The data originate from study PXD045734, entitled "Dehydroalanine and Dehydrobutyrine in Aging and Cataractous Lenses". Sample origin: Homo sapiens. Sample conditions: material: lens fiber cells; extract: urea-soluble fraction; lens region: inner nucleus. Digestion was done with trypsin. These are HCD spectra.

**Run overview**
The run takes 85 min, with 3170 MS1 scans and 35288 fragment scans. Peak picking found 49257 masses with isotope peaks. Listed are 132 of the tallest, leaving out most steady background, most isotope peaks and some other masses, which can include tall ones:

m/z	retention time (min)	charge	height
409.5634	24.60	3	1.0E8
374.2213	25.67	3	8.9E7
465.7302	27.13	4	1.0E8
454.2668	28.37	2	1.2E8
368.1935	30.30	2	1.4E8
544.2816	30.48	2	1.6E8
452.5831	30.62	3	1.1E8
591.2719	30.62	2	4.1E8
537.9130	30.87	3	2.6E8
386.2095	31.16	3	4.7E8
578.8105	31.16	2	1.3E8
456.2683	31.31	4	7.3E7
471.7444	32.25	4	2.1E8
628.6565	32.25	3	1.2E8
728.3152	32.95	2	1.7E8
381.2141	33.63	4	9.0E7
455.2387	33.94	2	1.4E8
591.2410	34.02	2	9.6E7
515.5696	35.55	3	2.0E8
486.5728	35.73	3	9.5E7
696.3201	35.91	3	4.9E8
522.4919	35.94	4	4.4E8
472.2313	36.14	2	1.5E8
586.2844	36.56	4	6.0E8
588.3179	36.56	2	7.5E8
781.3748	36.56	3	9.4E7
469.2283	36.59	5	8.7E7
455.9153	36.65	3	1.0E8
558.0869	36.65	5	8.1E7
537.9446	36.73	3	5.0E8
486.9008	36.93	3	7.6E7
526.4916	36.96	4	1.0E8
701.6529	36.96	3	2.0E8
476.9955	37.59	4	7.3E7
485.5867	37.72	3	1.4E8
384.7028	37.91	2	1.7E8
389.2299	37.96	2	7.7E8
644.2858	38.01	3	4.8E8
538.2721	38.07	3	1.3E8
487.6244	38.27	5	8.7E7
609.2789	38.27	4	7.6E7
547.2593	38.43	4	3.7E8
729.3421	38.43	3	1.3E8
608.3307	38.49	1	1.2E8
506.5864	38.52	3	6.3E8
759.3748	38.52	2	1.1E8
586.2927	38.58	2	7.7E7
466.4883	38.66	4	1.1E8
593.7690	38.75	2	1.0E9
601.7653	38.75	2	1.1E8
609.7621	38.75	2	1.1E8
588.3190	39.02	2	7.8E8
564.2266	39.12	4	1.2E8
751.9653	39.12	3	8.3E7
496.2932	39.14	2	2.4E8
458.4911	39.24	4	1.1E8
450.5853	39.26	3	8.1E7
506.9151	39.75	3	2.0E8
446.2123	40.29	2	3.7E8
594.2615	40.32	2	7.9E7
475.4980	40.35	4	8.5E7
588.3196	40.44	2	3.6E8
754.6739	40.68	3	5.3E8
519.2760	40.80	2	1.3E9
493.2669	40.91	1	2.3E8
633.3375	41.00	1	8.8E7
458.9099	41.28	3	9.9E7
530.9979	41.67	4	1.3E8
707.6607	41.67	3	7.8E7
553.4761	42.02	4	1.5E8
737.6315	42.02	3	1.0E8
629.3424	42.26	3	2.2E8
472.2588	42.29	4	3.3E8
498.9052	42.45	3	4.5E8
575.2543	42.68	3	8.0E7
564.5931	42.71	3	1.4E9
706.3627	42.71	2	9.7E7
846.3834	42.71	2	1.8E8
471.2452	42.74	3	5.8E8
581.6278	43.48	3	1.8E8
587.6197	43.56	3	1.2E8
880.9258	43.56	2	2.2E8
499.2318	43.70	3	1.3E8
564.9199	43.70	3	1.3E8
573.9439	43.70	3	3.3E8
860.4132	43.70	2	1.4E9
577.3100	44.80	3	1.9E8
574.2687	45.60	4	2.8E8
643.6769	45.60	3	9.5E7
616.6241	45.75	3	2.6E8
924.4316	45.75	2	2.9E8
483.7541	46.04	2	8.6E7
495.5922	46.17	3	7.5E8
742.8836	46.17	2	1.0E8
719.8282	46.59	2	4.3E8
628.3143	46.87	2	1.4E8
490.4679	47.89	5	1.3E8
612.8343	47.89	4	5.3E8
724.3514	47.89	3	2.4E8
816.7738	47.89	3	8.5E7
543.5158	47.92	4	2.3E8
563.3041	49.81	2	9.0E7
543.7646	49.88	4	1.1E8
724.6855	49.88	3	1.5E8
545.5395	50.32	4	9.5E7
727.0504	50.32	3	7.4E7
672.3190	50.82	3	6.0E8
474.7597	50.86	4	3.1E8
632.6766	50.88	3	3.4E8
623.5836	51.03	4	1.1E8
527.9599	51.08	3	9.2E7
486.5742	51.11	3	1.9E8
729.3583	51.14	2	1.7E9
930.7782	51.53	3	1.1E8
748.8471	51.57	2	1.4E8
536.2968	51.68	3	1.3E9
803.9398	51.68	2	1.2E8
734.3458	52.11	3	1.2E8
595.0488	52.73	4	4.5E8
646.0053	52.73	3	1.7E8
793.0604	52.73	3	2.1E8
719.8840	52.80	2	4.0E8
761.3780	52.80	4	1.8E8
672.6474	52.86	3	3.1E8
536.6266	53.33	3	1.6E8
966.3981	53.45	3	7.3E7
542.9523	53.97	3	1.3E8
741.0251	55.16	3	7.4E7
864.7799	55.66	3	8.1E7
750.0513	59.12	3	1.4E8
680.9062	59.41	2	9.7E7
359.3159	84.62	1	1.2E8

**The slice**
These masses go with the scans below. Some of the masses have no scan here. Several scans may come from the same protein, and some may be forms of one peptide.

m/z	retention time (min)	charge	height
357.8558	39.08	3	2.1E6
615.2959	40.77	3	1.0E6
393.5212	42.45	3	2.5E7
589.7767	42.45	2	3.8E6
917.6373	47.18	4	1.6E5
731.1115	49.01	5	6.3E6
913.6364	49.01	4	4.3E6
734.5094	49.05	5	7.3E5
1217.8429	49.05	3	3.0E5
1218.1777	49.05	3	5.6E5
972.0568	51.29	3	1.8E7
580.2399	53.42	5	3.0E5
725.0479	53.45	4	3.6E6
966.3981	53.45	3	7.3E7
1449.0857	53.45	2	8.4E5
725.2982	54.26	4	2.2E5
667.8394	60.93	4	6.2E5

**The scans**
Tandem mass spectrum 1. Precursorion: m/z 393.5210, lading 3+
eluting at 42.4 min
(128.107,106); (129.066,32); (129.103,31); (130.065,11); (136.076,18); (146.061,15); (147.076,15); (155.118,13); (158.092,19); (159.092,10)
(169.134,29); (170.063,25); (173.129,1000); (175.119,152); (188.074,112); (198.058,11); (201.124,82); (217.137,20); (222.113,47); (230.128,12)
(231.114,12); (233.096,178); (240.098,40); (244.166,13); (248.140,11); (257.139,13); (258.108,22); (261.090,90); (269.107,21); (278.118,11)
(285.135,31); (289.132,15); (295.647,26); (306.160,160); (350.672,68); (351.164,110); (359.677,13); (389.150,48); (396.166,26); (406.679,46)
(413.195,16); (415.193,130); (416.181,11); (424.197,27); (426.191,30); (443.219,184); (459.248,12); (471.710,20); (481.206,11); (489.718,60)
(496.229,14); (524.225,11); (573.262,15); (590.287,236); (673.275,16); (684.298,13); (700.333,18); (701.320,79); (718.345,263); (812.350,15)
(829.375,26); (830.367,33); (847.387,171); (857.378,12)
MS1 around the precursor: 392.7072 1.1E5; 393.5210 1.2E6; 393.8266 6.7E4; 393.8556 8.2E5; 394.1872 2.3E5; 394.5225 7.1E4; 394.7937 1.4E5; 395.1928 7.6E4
Hits:
- SIMEQFHMR	very strong
Peak labels:
* 175.12 = y1+
* 306.16 = y2+
* 443.22 = y3+
* 222.11 = y3++
* 590.29 = y4+
* 295.65 = y4++
* 718.35 = y5+
* 359.68 = y5++
* 847.39 = y6+
* 424.20 = y6++
* 489.72 = y7++
* 201.12 = b2+
* 158.09 = y1-NH3+
* 289.13 = y2-NH3+
* 426.19 = y3-NH3+
* 573.26 = y4-NH3+
* 701.32 = y5-NH3+
* 351.16 = y5-NH3++
* 829.38 = y6-H2O+
* 830.37 = y6-NH3+
* 415.19 = y6-H2O++
* 481.21 = y7-NH3++
* 173.13 = a2+
* 233.10 = internal ME-CO
* 240.10 = internal EQ-H2O
* 257.14 = internal FH-CO
* 258.11 = internal EQ
* 261.09 = internal ME
* 269.11 = internal HM
* 285.14 = internal FH
* 389.15 = internal MEQ
* 413.20 = internal QFH

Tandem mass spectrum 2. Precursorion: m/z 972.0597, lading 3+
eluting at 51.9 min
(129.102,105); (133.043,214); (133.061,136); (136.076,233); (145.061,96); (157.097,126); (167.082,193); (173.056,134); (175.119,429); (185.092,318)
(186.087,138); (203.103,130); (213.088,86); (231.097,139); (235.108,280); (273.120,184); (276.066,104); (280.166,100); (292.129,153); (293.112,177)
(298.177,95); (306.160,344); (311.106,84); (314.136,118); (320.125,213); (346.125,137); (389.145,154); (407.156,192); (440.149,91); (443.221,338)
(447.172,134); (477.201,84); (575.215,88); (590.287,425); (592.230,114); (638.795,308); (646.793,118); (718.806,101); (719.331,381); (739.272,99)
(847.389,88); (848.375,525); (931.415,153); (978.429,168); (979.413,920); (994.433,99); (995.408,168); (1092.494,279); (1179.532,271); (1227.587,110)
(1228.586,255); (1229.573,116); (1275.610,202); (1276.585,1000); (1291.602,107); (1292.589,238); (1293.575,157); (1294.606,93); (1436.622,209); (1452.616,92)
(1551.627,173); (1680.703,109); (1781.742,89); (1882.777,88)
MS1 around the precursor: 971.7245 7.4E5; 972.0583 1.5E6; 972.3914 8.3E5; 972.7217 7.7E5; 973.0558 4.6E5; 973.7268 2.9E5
Hits:
- GDFSGQM[+15.9949]YETTEDC[+57.0215]PSIMEQ[+0.9840]FHMR with an M+1 precursor	strong
Peak labels:
* 175.12 = y1+
* 306.16 = y2+
* 443.22 = y3+
* 590.29 = y4+
* 719.33 = y5+
* 848.38 = y6+
* 979.41 = y7+
* 1092.49 = y8+
* 1179.53 = y9+
* 1276.59 = y10+
* 638.80 = y10++
* 1436.62 = y11+
* 718.81 = y11++
* 1551.63 = y12+
* 1781.74 = y14+
* 1882.78 = y15+
* 173.06 = b2+
* 320.13 = b3+
* 407.16 = b4+
* 592.23 = b6+
* 739.27 = b7+
* 389.15 = b4-H2O+
* 575.22 = b6-NH3+
* 145.06 = a2+
* 292.13 = a3+
* 157.10 = internal PS-CO
* 167.08 = internal PS-H2O
* 185.09 = internal PS
* 186.09 = internal GQ
* 203.10 = internal TT
* 213.09 = internal ET-H2O
* 231.10 = internal ET
* 235.11 = internal FS
* 273.12 = internal SGQ
* 276.07 = internal DC[+57.0215]
* 280.17 = internal PSI-H2O
* 293.11 = internal YE
* 298.18 = internal PSI
* 311.11 = internal M[+15.9949]Y
* 346.13 = internal TED
* 440.15 = internal M[+15.9949]YE
* 447.17 = internal TTED
* 133.04 = immonium C(cam)
* 136.08 = immonium Y

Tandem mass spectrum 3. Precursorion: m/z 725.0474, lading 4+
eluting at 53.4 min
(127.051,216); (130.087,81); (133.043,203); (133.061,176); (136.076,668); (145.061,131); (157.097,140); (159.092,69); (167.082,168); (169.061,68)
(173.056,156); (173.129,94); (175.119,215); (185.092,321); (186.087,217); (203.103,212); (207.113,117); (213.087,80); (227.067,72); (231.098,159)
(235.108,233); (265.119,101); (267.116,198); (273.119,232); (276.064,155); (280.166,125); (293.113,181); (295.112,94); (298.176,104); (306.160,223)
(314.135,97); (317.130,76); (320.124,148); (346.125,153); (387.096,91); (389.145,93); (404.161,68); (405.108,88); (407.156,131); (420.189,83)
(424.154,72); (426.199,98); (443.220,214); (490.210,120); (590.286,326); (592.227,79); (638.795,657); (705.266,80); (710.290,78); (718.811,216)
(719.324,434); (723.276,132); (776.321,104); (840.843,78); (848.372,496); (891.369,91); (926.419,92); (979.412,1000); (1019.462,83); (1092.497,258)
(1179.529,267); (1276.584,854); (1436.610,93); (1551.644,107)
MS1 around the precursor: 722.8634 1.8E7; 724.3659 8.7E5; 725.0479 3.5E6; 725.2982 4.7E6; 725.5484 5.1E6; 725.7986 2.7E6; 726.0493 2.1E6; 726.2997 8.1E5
Compared with scan 1, this peptide measures about 1718.62 Da heavier. Shared peaks include scan 1's y1+, y2+, y3+ and y4+.
Hits:
- GDFSGQMYETTEDC[+57.0215]PSIMEQ[+0.9840]FHMR	very strong
Peak labels:
* 175.12 = y1+
* 306.16 = y2+
* 443.22 = y3+
* 590.29 = y4+
* 719.32 = y5+
* 848.37 = y6+
* 979.41 = y7+
* 490.21 = y7++
* 1092.50 = y8+
* 1179.53 = y9+
* 1276.58 = y10+
* 638.80 = y10++
* 426.20 = y10+++
* 1436.61 = y11+
* 718.81 = y11++
* 1551.64 = y12+
* 776.32 = y12++
* 840.84 = y13++
* 891.37 = y14++
* 173.06 = b2+
* 320.12 = b3+
* 407.16 = b4+
* 723.28 = b7+
* 710.29 = y11-NH3++
* 389.15 = b4-H2O+
* 705.27 = b7-H2O+
* 145.06 = a2+
* 157.10 = internal PS-CO
* 167.08 = internal PS-H2O
* 185.09 = internal PS
* 186.09 = internal GQ
* 203.10 = internal TT
* 207.11 = internal FS-CO
* 213.09 = internal ET-H2O
* 231.10 = internal ET
* 235.11 = internal FS
* 265.12 = internal YE-CO
* 267.12 = internal MY-CO
* 273.12 = internal SGQ
* 276.06 = internal DC[+57.0215]
* 280.17 = internal PSI-H2O
* 293.11 = internal YE
* 295.11 = internal MY
* 298.18 = internal PSI
* 317.13 = internal GQM
* 346.13 = internal TED
* 387.10 = internal EDC[+57.0215]-H2O
* 404.16 = internal SGQM
* 405.11 = internal EDC[+57.0215]
* 420.19 = internal FSGQ
* 424.15 = internal MYE
* 133.04 = immonium C(cam)
* 136.08 = immonium Y

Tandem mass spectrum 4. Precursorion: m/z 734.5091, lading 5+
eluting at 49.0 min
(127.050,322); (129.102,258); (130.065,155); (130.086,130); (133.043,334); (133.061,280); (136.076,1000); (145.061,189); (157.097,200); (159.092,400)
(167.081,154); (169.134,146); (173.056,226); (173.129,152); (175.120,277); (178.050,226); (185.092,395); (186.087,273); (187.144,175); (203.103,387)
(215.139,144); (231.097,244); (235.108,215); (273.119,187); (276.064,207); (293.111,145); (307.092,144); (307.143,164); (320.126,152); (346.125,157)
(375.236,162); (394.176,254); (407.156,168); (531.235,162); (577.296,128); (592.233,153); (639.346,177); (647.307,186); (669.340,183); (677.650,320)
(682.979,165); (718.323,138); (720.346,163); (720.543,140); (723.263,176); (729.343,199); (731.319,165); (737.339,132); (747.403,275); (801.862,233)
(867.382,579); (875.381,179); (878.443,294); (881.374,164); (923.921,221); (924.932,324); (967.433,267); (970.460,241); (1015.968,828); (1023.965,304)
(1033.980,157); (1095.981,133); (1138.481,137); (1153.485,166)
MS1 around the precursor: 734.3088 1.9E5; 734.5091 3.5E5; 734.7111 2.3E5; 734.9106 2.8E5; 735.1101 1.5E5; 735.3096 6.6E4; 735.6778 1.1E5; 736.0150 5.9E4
Hits:
- GDFSGQM[+15.9949]YETTEDC[+57.0215]PSIMEQ[+0.9840]FHMREIHSC[+57.0215]K with an M+1 precursor	strong
Peak labels:
* 307.14 = y2+
* 394.18 = y3+
* 531.24 = y4+
* 737.34 = y11++
* 801.86 = y12++
* 867.38 = y13++
* 923.92 = y14++
* 967.43 = y15++
* 1015.97 = y16++
* 677.65 = y16+++
* 1095.98 = y17++
* 1153.49 = y18++
* 173.06 = b2+
* 320.13 = b3+
* 407.16 = b4+
* 592.23 = b6+
* 129.10 = y1-H2O+
* 130.09 = y1-NH3+
* 145.06 = a2+
* 273.12 = internal SGQ
* 346.13 = internal TED
* 133.04 = immonium C(cam)
* 136.08 = immonium Y

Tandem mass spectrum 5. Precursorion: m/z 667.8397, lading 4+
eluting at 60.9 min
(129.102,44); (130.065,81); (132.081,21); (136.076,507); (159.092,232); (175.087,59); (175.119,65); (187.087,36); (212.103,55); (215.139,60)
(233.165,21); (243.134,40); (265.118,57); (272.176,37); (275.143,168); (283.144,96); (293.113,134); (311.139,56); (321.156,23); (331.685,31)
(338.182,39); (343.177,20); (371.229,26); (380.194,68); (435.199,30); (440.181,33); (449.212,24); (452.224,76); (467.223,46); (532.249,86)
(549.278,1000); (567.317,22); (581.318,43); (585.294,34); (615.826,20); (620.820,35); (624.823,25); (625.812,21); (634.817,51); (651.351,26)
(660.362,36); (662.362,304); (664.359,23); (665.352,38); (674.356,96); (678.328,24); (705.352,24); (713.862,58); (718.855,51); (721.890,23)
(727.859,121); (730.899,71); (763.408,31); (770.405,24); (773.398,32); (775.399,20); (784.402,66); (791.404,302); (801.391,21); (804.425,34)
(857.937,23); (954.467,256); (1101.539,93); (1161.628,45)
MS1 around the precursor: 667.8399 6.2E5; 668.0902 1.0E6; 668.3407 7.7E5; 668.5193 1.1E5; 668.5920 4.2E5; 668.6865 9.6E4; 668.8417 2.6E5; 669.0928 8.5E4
Hits: not identified

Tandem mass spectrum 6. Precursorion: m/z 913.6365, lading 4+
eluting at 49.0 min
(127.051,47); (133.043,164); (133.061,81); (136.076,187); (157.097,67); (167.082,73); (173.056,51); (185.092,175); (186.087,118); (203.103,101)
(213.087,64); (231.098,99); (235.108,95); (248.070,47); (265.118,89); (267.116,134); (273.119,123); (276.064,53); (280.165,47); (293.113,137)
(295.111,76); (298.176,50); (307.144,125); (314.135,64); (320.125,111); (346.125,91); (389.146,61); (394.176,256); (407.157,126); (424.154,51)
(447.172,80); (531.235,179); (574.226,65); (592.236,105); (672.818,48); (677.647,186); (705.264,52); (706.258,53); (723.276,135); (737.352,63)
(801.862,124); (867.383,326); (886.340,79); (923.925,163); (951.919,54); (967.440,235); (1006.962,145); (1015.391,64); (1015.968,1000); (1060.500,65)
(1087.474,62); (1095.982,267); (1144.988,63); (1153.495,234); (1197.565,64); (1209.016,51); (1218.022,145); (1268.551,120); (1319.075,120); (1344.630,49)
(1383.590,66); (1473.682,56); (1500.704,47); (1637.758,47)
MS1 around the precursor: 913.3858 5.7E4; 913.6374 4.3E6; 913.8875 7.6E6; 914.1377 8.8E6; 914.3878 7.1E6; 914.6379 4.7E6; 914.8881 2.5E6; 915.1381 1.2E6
Relative to scan 3, the neutral mass is about 754.36 Da heavier. Recurring here: scan 3's b2+, b3+, b4+ and b7+. Shifted by that mass, divided by the ion's charge: scan 3's y2+ to 1060.50 (y8+ here), y3+ to 1197.57 (y9+ here), y4+ to 1344.63 (y10+ here), y5+ to 1473.68 (y11+ here), y7++ to 867.38 (y13++ here).
Hits:
- GDFSGQMYETTEDC[+57.0215]PSIMEQ[+0.9840]FHMREIHSC[+57.0215]K	very strong
Peak labels:
* 307.14 = y2+
* 394.18 = y3+
* 531.24 = y4+
* 1060.50 = y8+
* 1197.57 = y9+
* 1344.63 = y10+
* 672.82 = y10++
* 1473.68 = y11+
* 801.86 = y12++
* 867.38 = y13++
* 923.93 = y14++
* 967.44 = y15++
* 1015.97 = y16++
* 677.65 = y16+++
* 1095.98 = y17++
* 1153.50 = y18++
* 1218.02 = y19++
* 1268.55 = y20++
* 1319.08 = y21++
* 1383.59 = y22++
* 173.06 = b2+
* 320.13 = b3+
* 407.16 = b4+
* 592.24 = b6+
* 723.28 = b7+
* 886.34 = b8+
* 1015.39 = b9+
* 1006.96 = y16-H2O++
* 1087.47 = y17-NH3++
* 1144.99 = y18-NH3++
* 1209.02 = y19-H2O++
* 389.15 = b4-H2O+
* 574.23 = b6-H2O+
* 705.26 = b7-H2O+
* 706.26 = b7-NH3+
* 157.10 = internal PS-CO
* 167.08 = internal PS-H2O
* 185.09 = internal PS
* 186.09 = internal GQ
* 203.10 = internal TT
* 213.09 = internal ET-H2O
* 231.10 = internal ET
* 235.11 = internal FS
* 248.07 = internal SC[+57.0215]
* 265.12 = internal YE-CO
* 267.12 = internal MY-CO
* 273.12 = internal SGQ
* 276.06 = internal DC[+57.0215]
* 280.17 = internal PSI-H2O
* 293.11 = internal YE
* 295.11 = internal MY
* 298.18 = internal PSI
* 346.13 = internal TED
* 424.15 = internal MYE
* 447.17 = internal TTED
* 133.04 = immonium C(cam)
* 136.08 = immonium Y

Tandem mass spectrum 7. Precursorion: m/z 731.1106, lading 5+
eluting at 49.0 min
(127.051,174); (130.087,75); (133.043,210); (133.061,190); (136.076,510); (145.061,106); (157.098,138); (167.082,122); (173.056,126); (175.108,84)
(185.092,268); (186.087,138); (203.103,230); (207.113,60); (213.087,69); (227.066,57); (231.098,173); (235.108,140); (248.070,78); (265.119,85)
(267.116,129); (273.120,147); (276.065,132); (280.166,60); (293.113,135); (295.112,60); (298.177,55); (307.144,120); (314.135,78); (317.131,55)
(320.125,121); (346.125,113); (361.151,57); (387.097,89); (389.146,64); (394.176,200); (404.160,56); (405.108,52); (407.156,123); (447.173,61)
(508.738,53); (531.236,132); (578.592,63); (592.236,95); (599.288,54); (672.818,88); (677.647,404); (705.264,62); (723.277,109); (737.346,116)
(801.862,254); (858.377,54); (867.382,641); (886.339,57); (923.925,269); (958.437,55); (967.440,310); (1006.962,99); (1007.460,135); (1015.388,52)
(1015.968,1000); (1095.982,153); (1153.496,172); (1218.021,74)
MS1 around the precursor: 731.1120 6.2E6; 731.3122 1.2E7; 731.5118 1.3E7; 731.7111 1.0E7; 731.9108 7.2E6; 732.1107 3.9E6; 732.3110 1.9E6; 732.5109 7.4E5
The same neutral mass as scan 6, in a different charge state and at about the same time. The peaks in common include scan 6's y13++, y14++, y15++, y16++, y16+++, y17++, y18++ and y19++.
Hits:
- GDFSGQMYETTEDC[+57.0215]PSIMEQ[+0.9840]FHMREIHSC[+57.0215]K	very strong
Peak labels:
* 307.14 = y2+
* 394.18 = y3+
* 531.24 = y4+
* 599.29 = y9++
* 672.82 = y10++
* 737.35 = y11++
* 801.86 = y12++
* 867.38 = y13++
* 578.59 = y13+++
* 923.93 = y14++
* 967.44 = y15++
* 1015.97 = y16++
* 677.65 = y16+++
* 1095.98 = y17++
* 1153.50 = y18++
* 1218.02 = y19++
* 173.06 = b2+
* 320.13 = b3+
* 407.16 = b4+
* 592.24 = b6+
* 723.28 = b7+
* 886.34 = b8+
* 1015.39 = b9+
* 130.09 = y1-NH3+
* 858.38 = y13-H2O++
* 958.44 = y15-H2O++
* 1006.96 = y16-H2O++
* 1007.46 = y16-NH3++
* 389.15 = b4-H2O+
* 705.26 = b7-H2O+
* 145.06 = a2+
* 157.10 = internal PS-CO
* 167.08 = internal PS-H2O
* 175.11 = internal TT-CO
* 185.09 = internal PS
* 186.09 = internal GQ
* 203.10 = internal TT
* 207.11 = internal FS-CO
* 213.09 = internal ET-H2O
* 231.10 = internal ET
* 235.11 = internal FS
* 248.07 = internal SC[+57.0215]
* 265.12 = internal YE-CO
* 267.12 = internal MY-CO
* 273.12 = internal SGQ
* 276.07 = internal DC[+57.0215]
* 280.17 = internal PSI-H2O
* 293.11 = internal YE
* 295.11 = internal MY
* 298.18 = internal PSI
* 317.13 = internal GQM
* 346.13 = internal TED
* 387.10 = internal EDC[+57.0215]-H2O
* 404.16 = internal SGQM
* 405.11 = internal EDC[+57.0215]
* 447.17 = internal TTED
* 133.04 = immonium C(cam)
* 136.08 = immonium Y

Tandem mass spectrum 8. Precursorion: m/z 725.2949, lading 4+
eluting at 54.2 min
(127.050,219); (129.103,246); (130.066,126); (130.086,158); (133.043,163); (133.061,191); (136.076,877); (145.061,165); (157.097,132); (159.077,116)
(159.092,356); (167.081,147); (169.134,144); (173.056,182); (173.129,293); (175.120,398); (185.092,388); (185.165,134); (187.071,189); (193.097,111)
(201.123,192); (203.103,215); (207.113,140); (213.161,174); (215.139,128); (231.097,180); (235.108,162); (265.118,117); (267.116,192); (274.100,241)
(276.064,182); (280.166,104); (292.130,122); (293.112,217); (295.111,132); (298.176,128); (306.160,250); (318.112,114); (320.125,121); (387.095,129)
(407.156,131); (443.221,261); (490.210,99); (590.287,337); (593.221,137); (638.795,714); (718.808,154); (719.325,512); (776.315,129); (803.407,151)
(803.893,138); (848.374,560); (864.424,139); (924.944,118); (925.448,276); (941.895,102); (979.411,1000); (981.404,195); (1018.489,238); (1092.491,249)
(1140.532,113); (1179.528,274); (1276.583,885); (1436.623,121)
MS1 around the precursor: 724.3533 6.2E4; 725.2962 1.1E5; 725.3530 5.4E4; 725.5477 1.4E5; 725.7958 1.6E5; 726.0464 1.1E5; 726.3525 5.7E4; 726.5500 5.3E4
Against scan 3, this peptide measures about 0.99 Da heavier. Shared peaks include scan 3's y7++, y8+, y9+, y10+, y10++, y11+, y11++ and y12++.
Hits:
- GDFSGQ[+0.9840]MYETTEDC[+57.0215]PSIMEQ[+0.9840]FHMR	weak
- GDFSGQMYETTEDC[+57.0215]PSIMEQ[+0.9840]FHMR with an M+1 precursor	weak
A deamidated peptide is hard to tell from a heavier isotope of the unmodified one.
Peak labels (first sequence):
* 175.12 = y1+
* 306.16 = y2+
* 443.22 = y3+
* 590.29 = y4+
* 719.33 = y5+
* 848.37 = y6+
* 979.41 = y7+
* 490.21 = y7++
* 1092.49 = y8+
* 1179.53 = y9+
* 1276.58 = y10+
* 638.80 = y10++
* 1436.62 = y11+
* 718.81 = y11++
* 776.32 = y12++
* 941.90 = y15++
* 173.06 = b2+
* 320.13 = b3+
* 407.16 = b4+
* 593.22 = b6+
* 145.06 = a2+
* 292.13 = a3+
* 157.10 = internal PS-CO
* 159.08 = internal GQ[+0.9840]-CO
* 167.08 = internal PS-H2O
* 173.13 = internal SI-CO
* 185.09 = internal PS
* 187.07 = internal GQ[+0.9840]
* 201.12 = internal SI
* 203.10 = internal TT
* 207.11 = internal FS-CO
* 231.10 = internal ET
* 235.11 = internal FS
* 265.12 = internal YE-CO
* 267.12 = internal MY-CO
* 276.06 = internal DC[+57.0215]
* 280.17 = internal PSI-H2O
* 293.11 = internal YE
* 295.11 = internal MY
* 298.18 = internal PSI
* 318.11 = internal GQ[+0.9840]M
* 133.04 = immonium C(cam)
* 136.08 = immonium Y

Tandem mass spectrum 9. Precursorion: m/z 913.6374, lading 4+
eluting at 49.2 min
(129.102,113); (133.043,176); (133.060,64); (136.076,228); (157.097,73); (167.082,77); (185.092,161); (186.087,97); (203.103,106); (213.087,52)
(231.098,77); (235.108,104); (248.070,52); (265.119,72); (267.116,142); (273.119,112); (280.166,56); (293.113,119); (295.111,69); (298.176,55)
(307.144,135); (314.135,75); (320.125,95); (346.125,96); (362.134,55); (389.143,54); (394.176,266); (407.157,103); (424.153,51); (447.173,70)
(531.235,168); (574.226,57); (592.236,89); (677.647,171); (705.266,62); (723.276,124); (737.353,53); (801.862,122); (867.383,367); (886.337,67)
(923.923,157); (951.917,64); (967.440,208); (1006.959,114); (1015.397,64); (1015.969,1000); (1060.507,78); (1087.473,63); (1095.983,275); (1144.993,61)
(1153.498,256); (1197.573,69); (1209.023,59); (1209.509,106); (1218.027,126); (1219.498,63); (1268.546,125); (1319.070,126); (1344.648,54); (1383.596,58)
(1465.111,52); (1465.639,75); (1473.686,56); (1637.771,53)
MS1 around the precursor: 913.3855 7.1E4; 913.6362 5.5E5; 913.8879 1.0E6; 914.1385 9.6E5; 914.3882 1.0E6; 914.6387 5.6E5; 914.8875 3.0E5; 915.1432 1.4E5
The same precursor as scan 6 and at about the same time. The peaks in common include that scan's y16++, y16+++, y17++, y18++, y19++, y20++, y21++ and y22++.
Hits:
- GDFSGQMYETTEDC[+57.0215]PSIMEQ[+0.9840]FHMREIHSC[+57.0215]K	very strong
Peak labels:
* 307.14 = y2+
* 394.18 = y3+
* 531.24 = y4+
* 1060.51 = y8+
* 1197.57 = y9+
* 1344.65 = y10+
* 1473.69 = y11+
* 801.86 = y12++
* 867.38 = y13++
* 923.92 = y14++
* 967.44 = y15++
* 1015.97 = y16++
* 677.65 = y16+++
* 1095.98 = y17++
* 1153.50 = y18++
* 1218.03 = y19++
* 1268.55 = y20++
* 1319.07 = y21++
* 1383.60 = y22++
* 1465.11 = y23++
* 320.13 = b3+
* 407.16 = b4+
* 592.24 = b6+
* 723.28 = b7+
* 886.34 = b8+
* 1015.40 = b9+
* 129.10 = y1-H2O+
* 1006.96 = y16-H2O++
* 1087.47 = y17-NH3++
* 1144.99 = y18-NH3++
* 1209.02 = y19-H2O++
* 1209.51 = y19-NH3++
* 389.14 = b4-H2O+
* 574.23 = b6-H2O+
* 705.27 = b7-H2O+
* 157.10 = internal PS-CO
* 167.08 = internal PS-H2O
* 185.09 = internal PS
* 186.09 = internal GQ
* 203.10 = internal TT
* 213.09 = internal ET-H2O
* 231.10 = internal ET
* 235.11 = internal FS
* 248.07 = internal SC[+57.0215]
* 265.12 = internal YE-CO
* 267.12 = internal MY-CO
* 273.12 = internal SGQ
* 280.17 = internal PSI-H2O
* 293.11 = internal YE
* 295.11 = internal MY
* 298.18 = internal PSI
* 346.13 = internal TED
* 424.15 = internal MYE
* 447.17 = internal TTED
* 133.04 = immonium C(cam)
* 136.08 = immonium Y

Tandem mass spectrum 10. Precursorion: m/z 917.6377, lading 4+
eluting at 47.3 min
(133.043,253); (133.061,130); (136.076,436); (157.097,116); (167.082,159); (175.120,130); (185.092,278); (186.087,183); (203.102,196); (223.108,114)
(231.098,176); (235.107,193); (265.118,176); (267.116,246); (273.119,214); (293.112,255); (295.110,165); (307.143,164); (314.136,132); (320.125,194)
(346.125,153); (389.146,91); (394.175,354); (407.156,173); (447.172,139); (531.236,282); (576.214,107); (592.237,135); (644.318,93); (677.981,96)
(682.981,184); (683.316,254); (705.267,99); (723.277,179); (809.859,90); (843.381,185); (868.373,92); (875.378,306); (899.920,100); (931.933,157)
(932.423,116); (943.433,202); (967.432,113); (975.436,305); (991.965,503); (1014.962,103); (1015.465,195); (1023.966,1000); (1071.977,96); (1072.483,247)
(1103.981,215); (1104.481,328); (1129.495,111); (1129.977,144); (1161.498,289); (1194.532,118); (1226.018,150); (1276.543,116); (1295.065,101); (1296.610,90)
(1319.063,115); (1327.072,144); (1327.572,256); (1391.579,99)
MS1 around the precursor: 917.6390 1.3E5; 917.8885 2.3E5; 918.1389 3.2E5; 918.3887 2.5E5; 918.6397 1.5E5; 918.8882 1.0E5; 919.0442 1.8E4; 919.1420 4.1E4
Compared with scan 9, this peptide measures about 16.00 Da heavier. The peaks in common include that scan's b3+, b4+, b6+, b7+, y2+, y3+ and y4+. Shifted by that mass, divided by the ion's charge: that scan's y12++ to 809.86, y13++ to 875.38, y14++ to 931.93, y15++ to 975.44, y16++ to 1023.97.
Hits:
- GDFSGQMYETTEDC[+57.0215]PSIMEQ[+0.9840]FHM[+15.9949]REIHSC[+57.0215]K	moderate
- GDFSGQMYETTEDC[+57.0215]PSIMEQ[+0.9840]FH[+15.9949]MREIHSC[+57.0215]K	very weak
Localization is not certain.
Peak labels (first sequence):
* 307.14 = y2+
* 394.18 = y3+
* 531.24 = y4+
* 644.32 = y5+
* 809.86 = y12++
* 875.38 = y13++
* 931.93 = y14++
* 975.44 = y15++
* 1023.97 = y16++
* 682.98 = y16+++
* 1103.98 = y17++
* 1161.50 = y18++
* 1226.02 = y19++
* 1276.54 = y20++
* 1327.07 = y21++
* 1391.58 = y22++
* 320.13 = b3+
* 407.16 = b4+
* 592.24 = b6+
* 723.28 = b7+
* 843.38 = y13-CH4SO++
* 899.92 = y14-CH4SO++
* 943.43 = y15-CH4SO++
* 991.97 = y16-CH4SO++
* 1014.96 = y16-H2O++
* 1015.47 = y16-NH3++
* 1071.98 = y17-CH4SO++
* 1129.50 = y18-CH4SO++
* 1295.07 = y21-CH4SO++
* 389.15 = b4-H2O+
* 705.27 = b7-H2O+
* 157.10 = internal PS-CO
* 167.08 = internal PS-H2O
* 185.09 = internal PS
* 186.09 = internal GQ
* 203.10 = internal TT
* 231.10 = internal ET
* 235.11 = internal FS
* 265.12 = internal YE-CO
* 267.12 = internal MY-CO
* 273.12 = internal SGQ
* 293.11 = internal YE
* 295.11 = internal MY
* 346.13 = internal TED
* 447.17 = internal TTED
* 133.04 = immonium C(cam)
* 136.08 = immonium Y
* 683.32 = y16+++ 13C
* 1104.48 = y17++ 13C
* 1327.57 = y21++ 13C

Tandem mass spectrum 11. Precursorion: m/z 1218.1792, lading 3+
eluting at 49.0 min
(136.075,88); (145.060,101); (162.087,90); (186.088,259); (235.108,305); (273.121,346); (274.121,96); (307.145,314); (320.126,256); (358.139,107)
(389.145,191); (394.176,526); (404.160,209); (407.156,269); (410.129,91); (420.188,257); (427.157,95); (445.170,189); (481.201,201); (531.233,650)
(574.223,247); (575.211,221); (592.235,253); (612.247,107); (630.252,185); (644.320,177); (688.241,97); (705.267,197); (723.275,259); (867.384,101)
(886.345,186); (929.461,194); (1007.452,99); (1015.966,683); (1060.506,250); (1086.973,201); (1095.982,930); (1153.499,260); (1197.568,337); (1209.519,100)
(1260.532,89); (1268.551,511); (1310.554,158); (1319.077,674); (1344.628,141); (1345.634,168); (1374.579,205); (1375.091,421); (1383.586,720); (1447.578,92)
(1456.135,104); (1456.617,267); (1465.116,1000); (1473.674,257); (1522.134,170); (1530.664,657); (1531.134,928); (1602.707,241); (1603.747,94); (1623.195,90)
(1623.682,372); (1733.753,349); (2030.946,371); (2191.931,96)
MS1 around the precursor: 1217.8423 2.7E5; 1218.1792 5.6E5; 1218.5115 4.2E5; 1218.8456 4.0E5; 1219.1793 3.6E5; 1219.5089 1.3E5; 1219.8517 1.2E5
Hits:
- GDFSGQMYETTEDC[+57.0215]PSIMEQ[+0.9840]FHMREIHSC[+57.0215]K with an M+1 precursor	strong
Peak labels:
* 307.15 = y2+
* 394.18 = y3+
* 531.23 = y4+
* 644.32 = y5+
* 929.46 = y7+
* 1060.51 = y8+
* 1197.57 = y9+
* 1344.63 = y10+
* 1473.67 = y11+
* 1602.71 = y12+
* 1733.75 = y13+
* 867.38 = y13++
* 2030.95 = y16+
* 1015.97 = y16++
* 1095.98 = y17++
* 1153.50 = y18++
* 1268.55 = y20++
* 1319.08 = y21++
* 1383.59 = y22++
* 1465.12 = y23++
* 1530.66 = y24++
* 1623.20 = y26++
* 320.13 = b3+
* 407.16 = b4+
* 592.24 = b6+
* 723.28 = b7+
* 886.35 = b8+
* 1007.45 = y16-NH3++
* 1086.97 = y17-H2O++
* 1209.52 = y19-NH3++
* 1310.55 = y21-NH3++
* 1374.58 = y22-H2O++
* 1375.09 = y22-NH3++
* 1456.14 = y23-H2O++
* 1522.13 = y24-NH3++
* 389.15 = b4-H2O+
* 574.22 = b6-H2O+
* 575.21 = b6-NH3+
* 705.27 = b7-H2O+
* 145.06 = a2+
* 186.09 = internal GQ
* 235.11 = internal FS
* 273.12 = internal SGQ
* 404.16 = internal SGQM
* 420.19 = internal FSGQ
* 136.08 = immonium Y
* 1345.63 = y10+ 13C

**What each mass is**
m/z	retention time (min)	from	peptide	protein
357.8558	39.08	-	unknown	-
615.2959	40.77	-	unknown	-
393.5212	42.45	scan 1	SIMEQFHMR	CRYGS
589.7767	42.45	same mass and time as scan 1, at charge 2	SIMEQFHMR	CRYGS
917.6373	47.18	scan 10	GDFSGQMYETTEDC[+57.0215]PSIMEQ[+0.9840]FHM[+15.9949]REIHSC[+57.0215]K (site uncertain)	CRYGS
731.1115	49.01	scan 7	GDFSGQMYETTEDC[+57.0215]PSIMEQ[+0.9840]FHMREIHSC[+57.0215]K	CRYGS
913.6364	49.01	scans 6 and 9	GDFSGQMYETTEDC[+57.0215]PSIMEQ[+0.9840]FHMREIHSC[+57.0215]K	CRYGS
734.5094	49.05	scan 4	GDFSGQM[+15.9949]YETTEDC[+57.0215]PSIMEQ[+0.9840]FHMREIHSC[+57.0215]K with an M+1 precursor	CRYGS
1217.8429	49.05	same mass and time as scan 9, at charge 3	GDFSGQMYETTEDC[+57.0215]PSIMEQ[+0.9840]FHMREIHSC[+57.0215]K	CRYGS
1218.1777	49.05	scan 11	GDFSGQMYETTEDC[+57.0215]PSIMEQ[+0.9840]FHMREIHSC[+57.0215]K with an M+1 precursor	CRYGS
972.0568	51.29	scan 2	GDFSGQM[+15.9949]YETTEDC[+57.0215]PSIMEQ[+0.9840]FHMR with an M+1 precursor	CRYGS
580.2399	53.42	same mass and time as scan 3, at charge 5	GDFSGQMYETTEDC[+57.0215]PSIMEQ[+0.9840]FHMR	CRYGS
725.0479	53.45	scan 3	GDFSGQMYETTEDC[+57.0215]PSIMEQ[+0.9840]FHMR	CRYGS
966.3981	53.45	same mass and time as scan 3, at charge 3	GDFSGQMYETTEDC[+57.0215]PSIMEQ[+0.9840]FHMR	CRYGS
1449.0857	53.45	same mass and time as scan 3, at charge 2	GDFSGQMYETTEDC[+57.0215]PSIMEQ[+0.9840]FHMR	CRYGS
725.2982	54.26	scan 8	GDFSGQ[+0.9840]MYETTEDC[+57.0215]PSIMEQ[+0.9840]FHMR (uncertain)	CRYGS
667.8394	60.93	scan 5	unknown	-

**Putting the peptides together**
- Scans 1, 2, 3, 4, 6, 7, 8, 9, 10 and 11: 3 peptides of Gamma-crystallin S (CRYGS, P22914). These scans cover residues 102-131 of its 178 residues.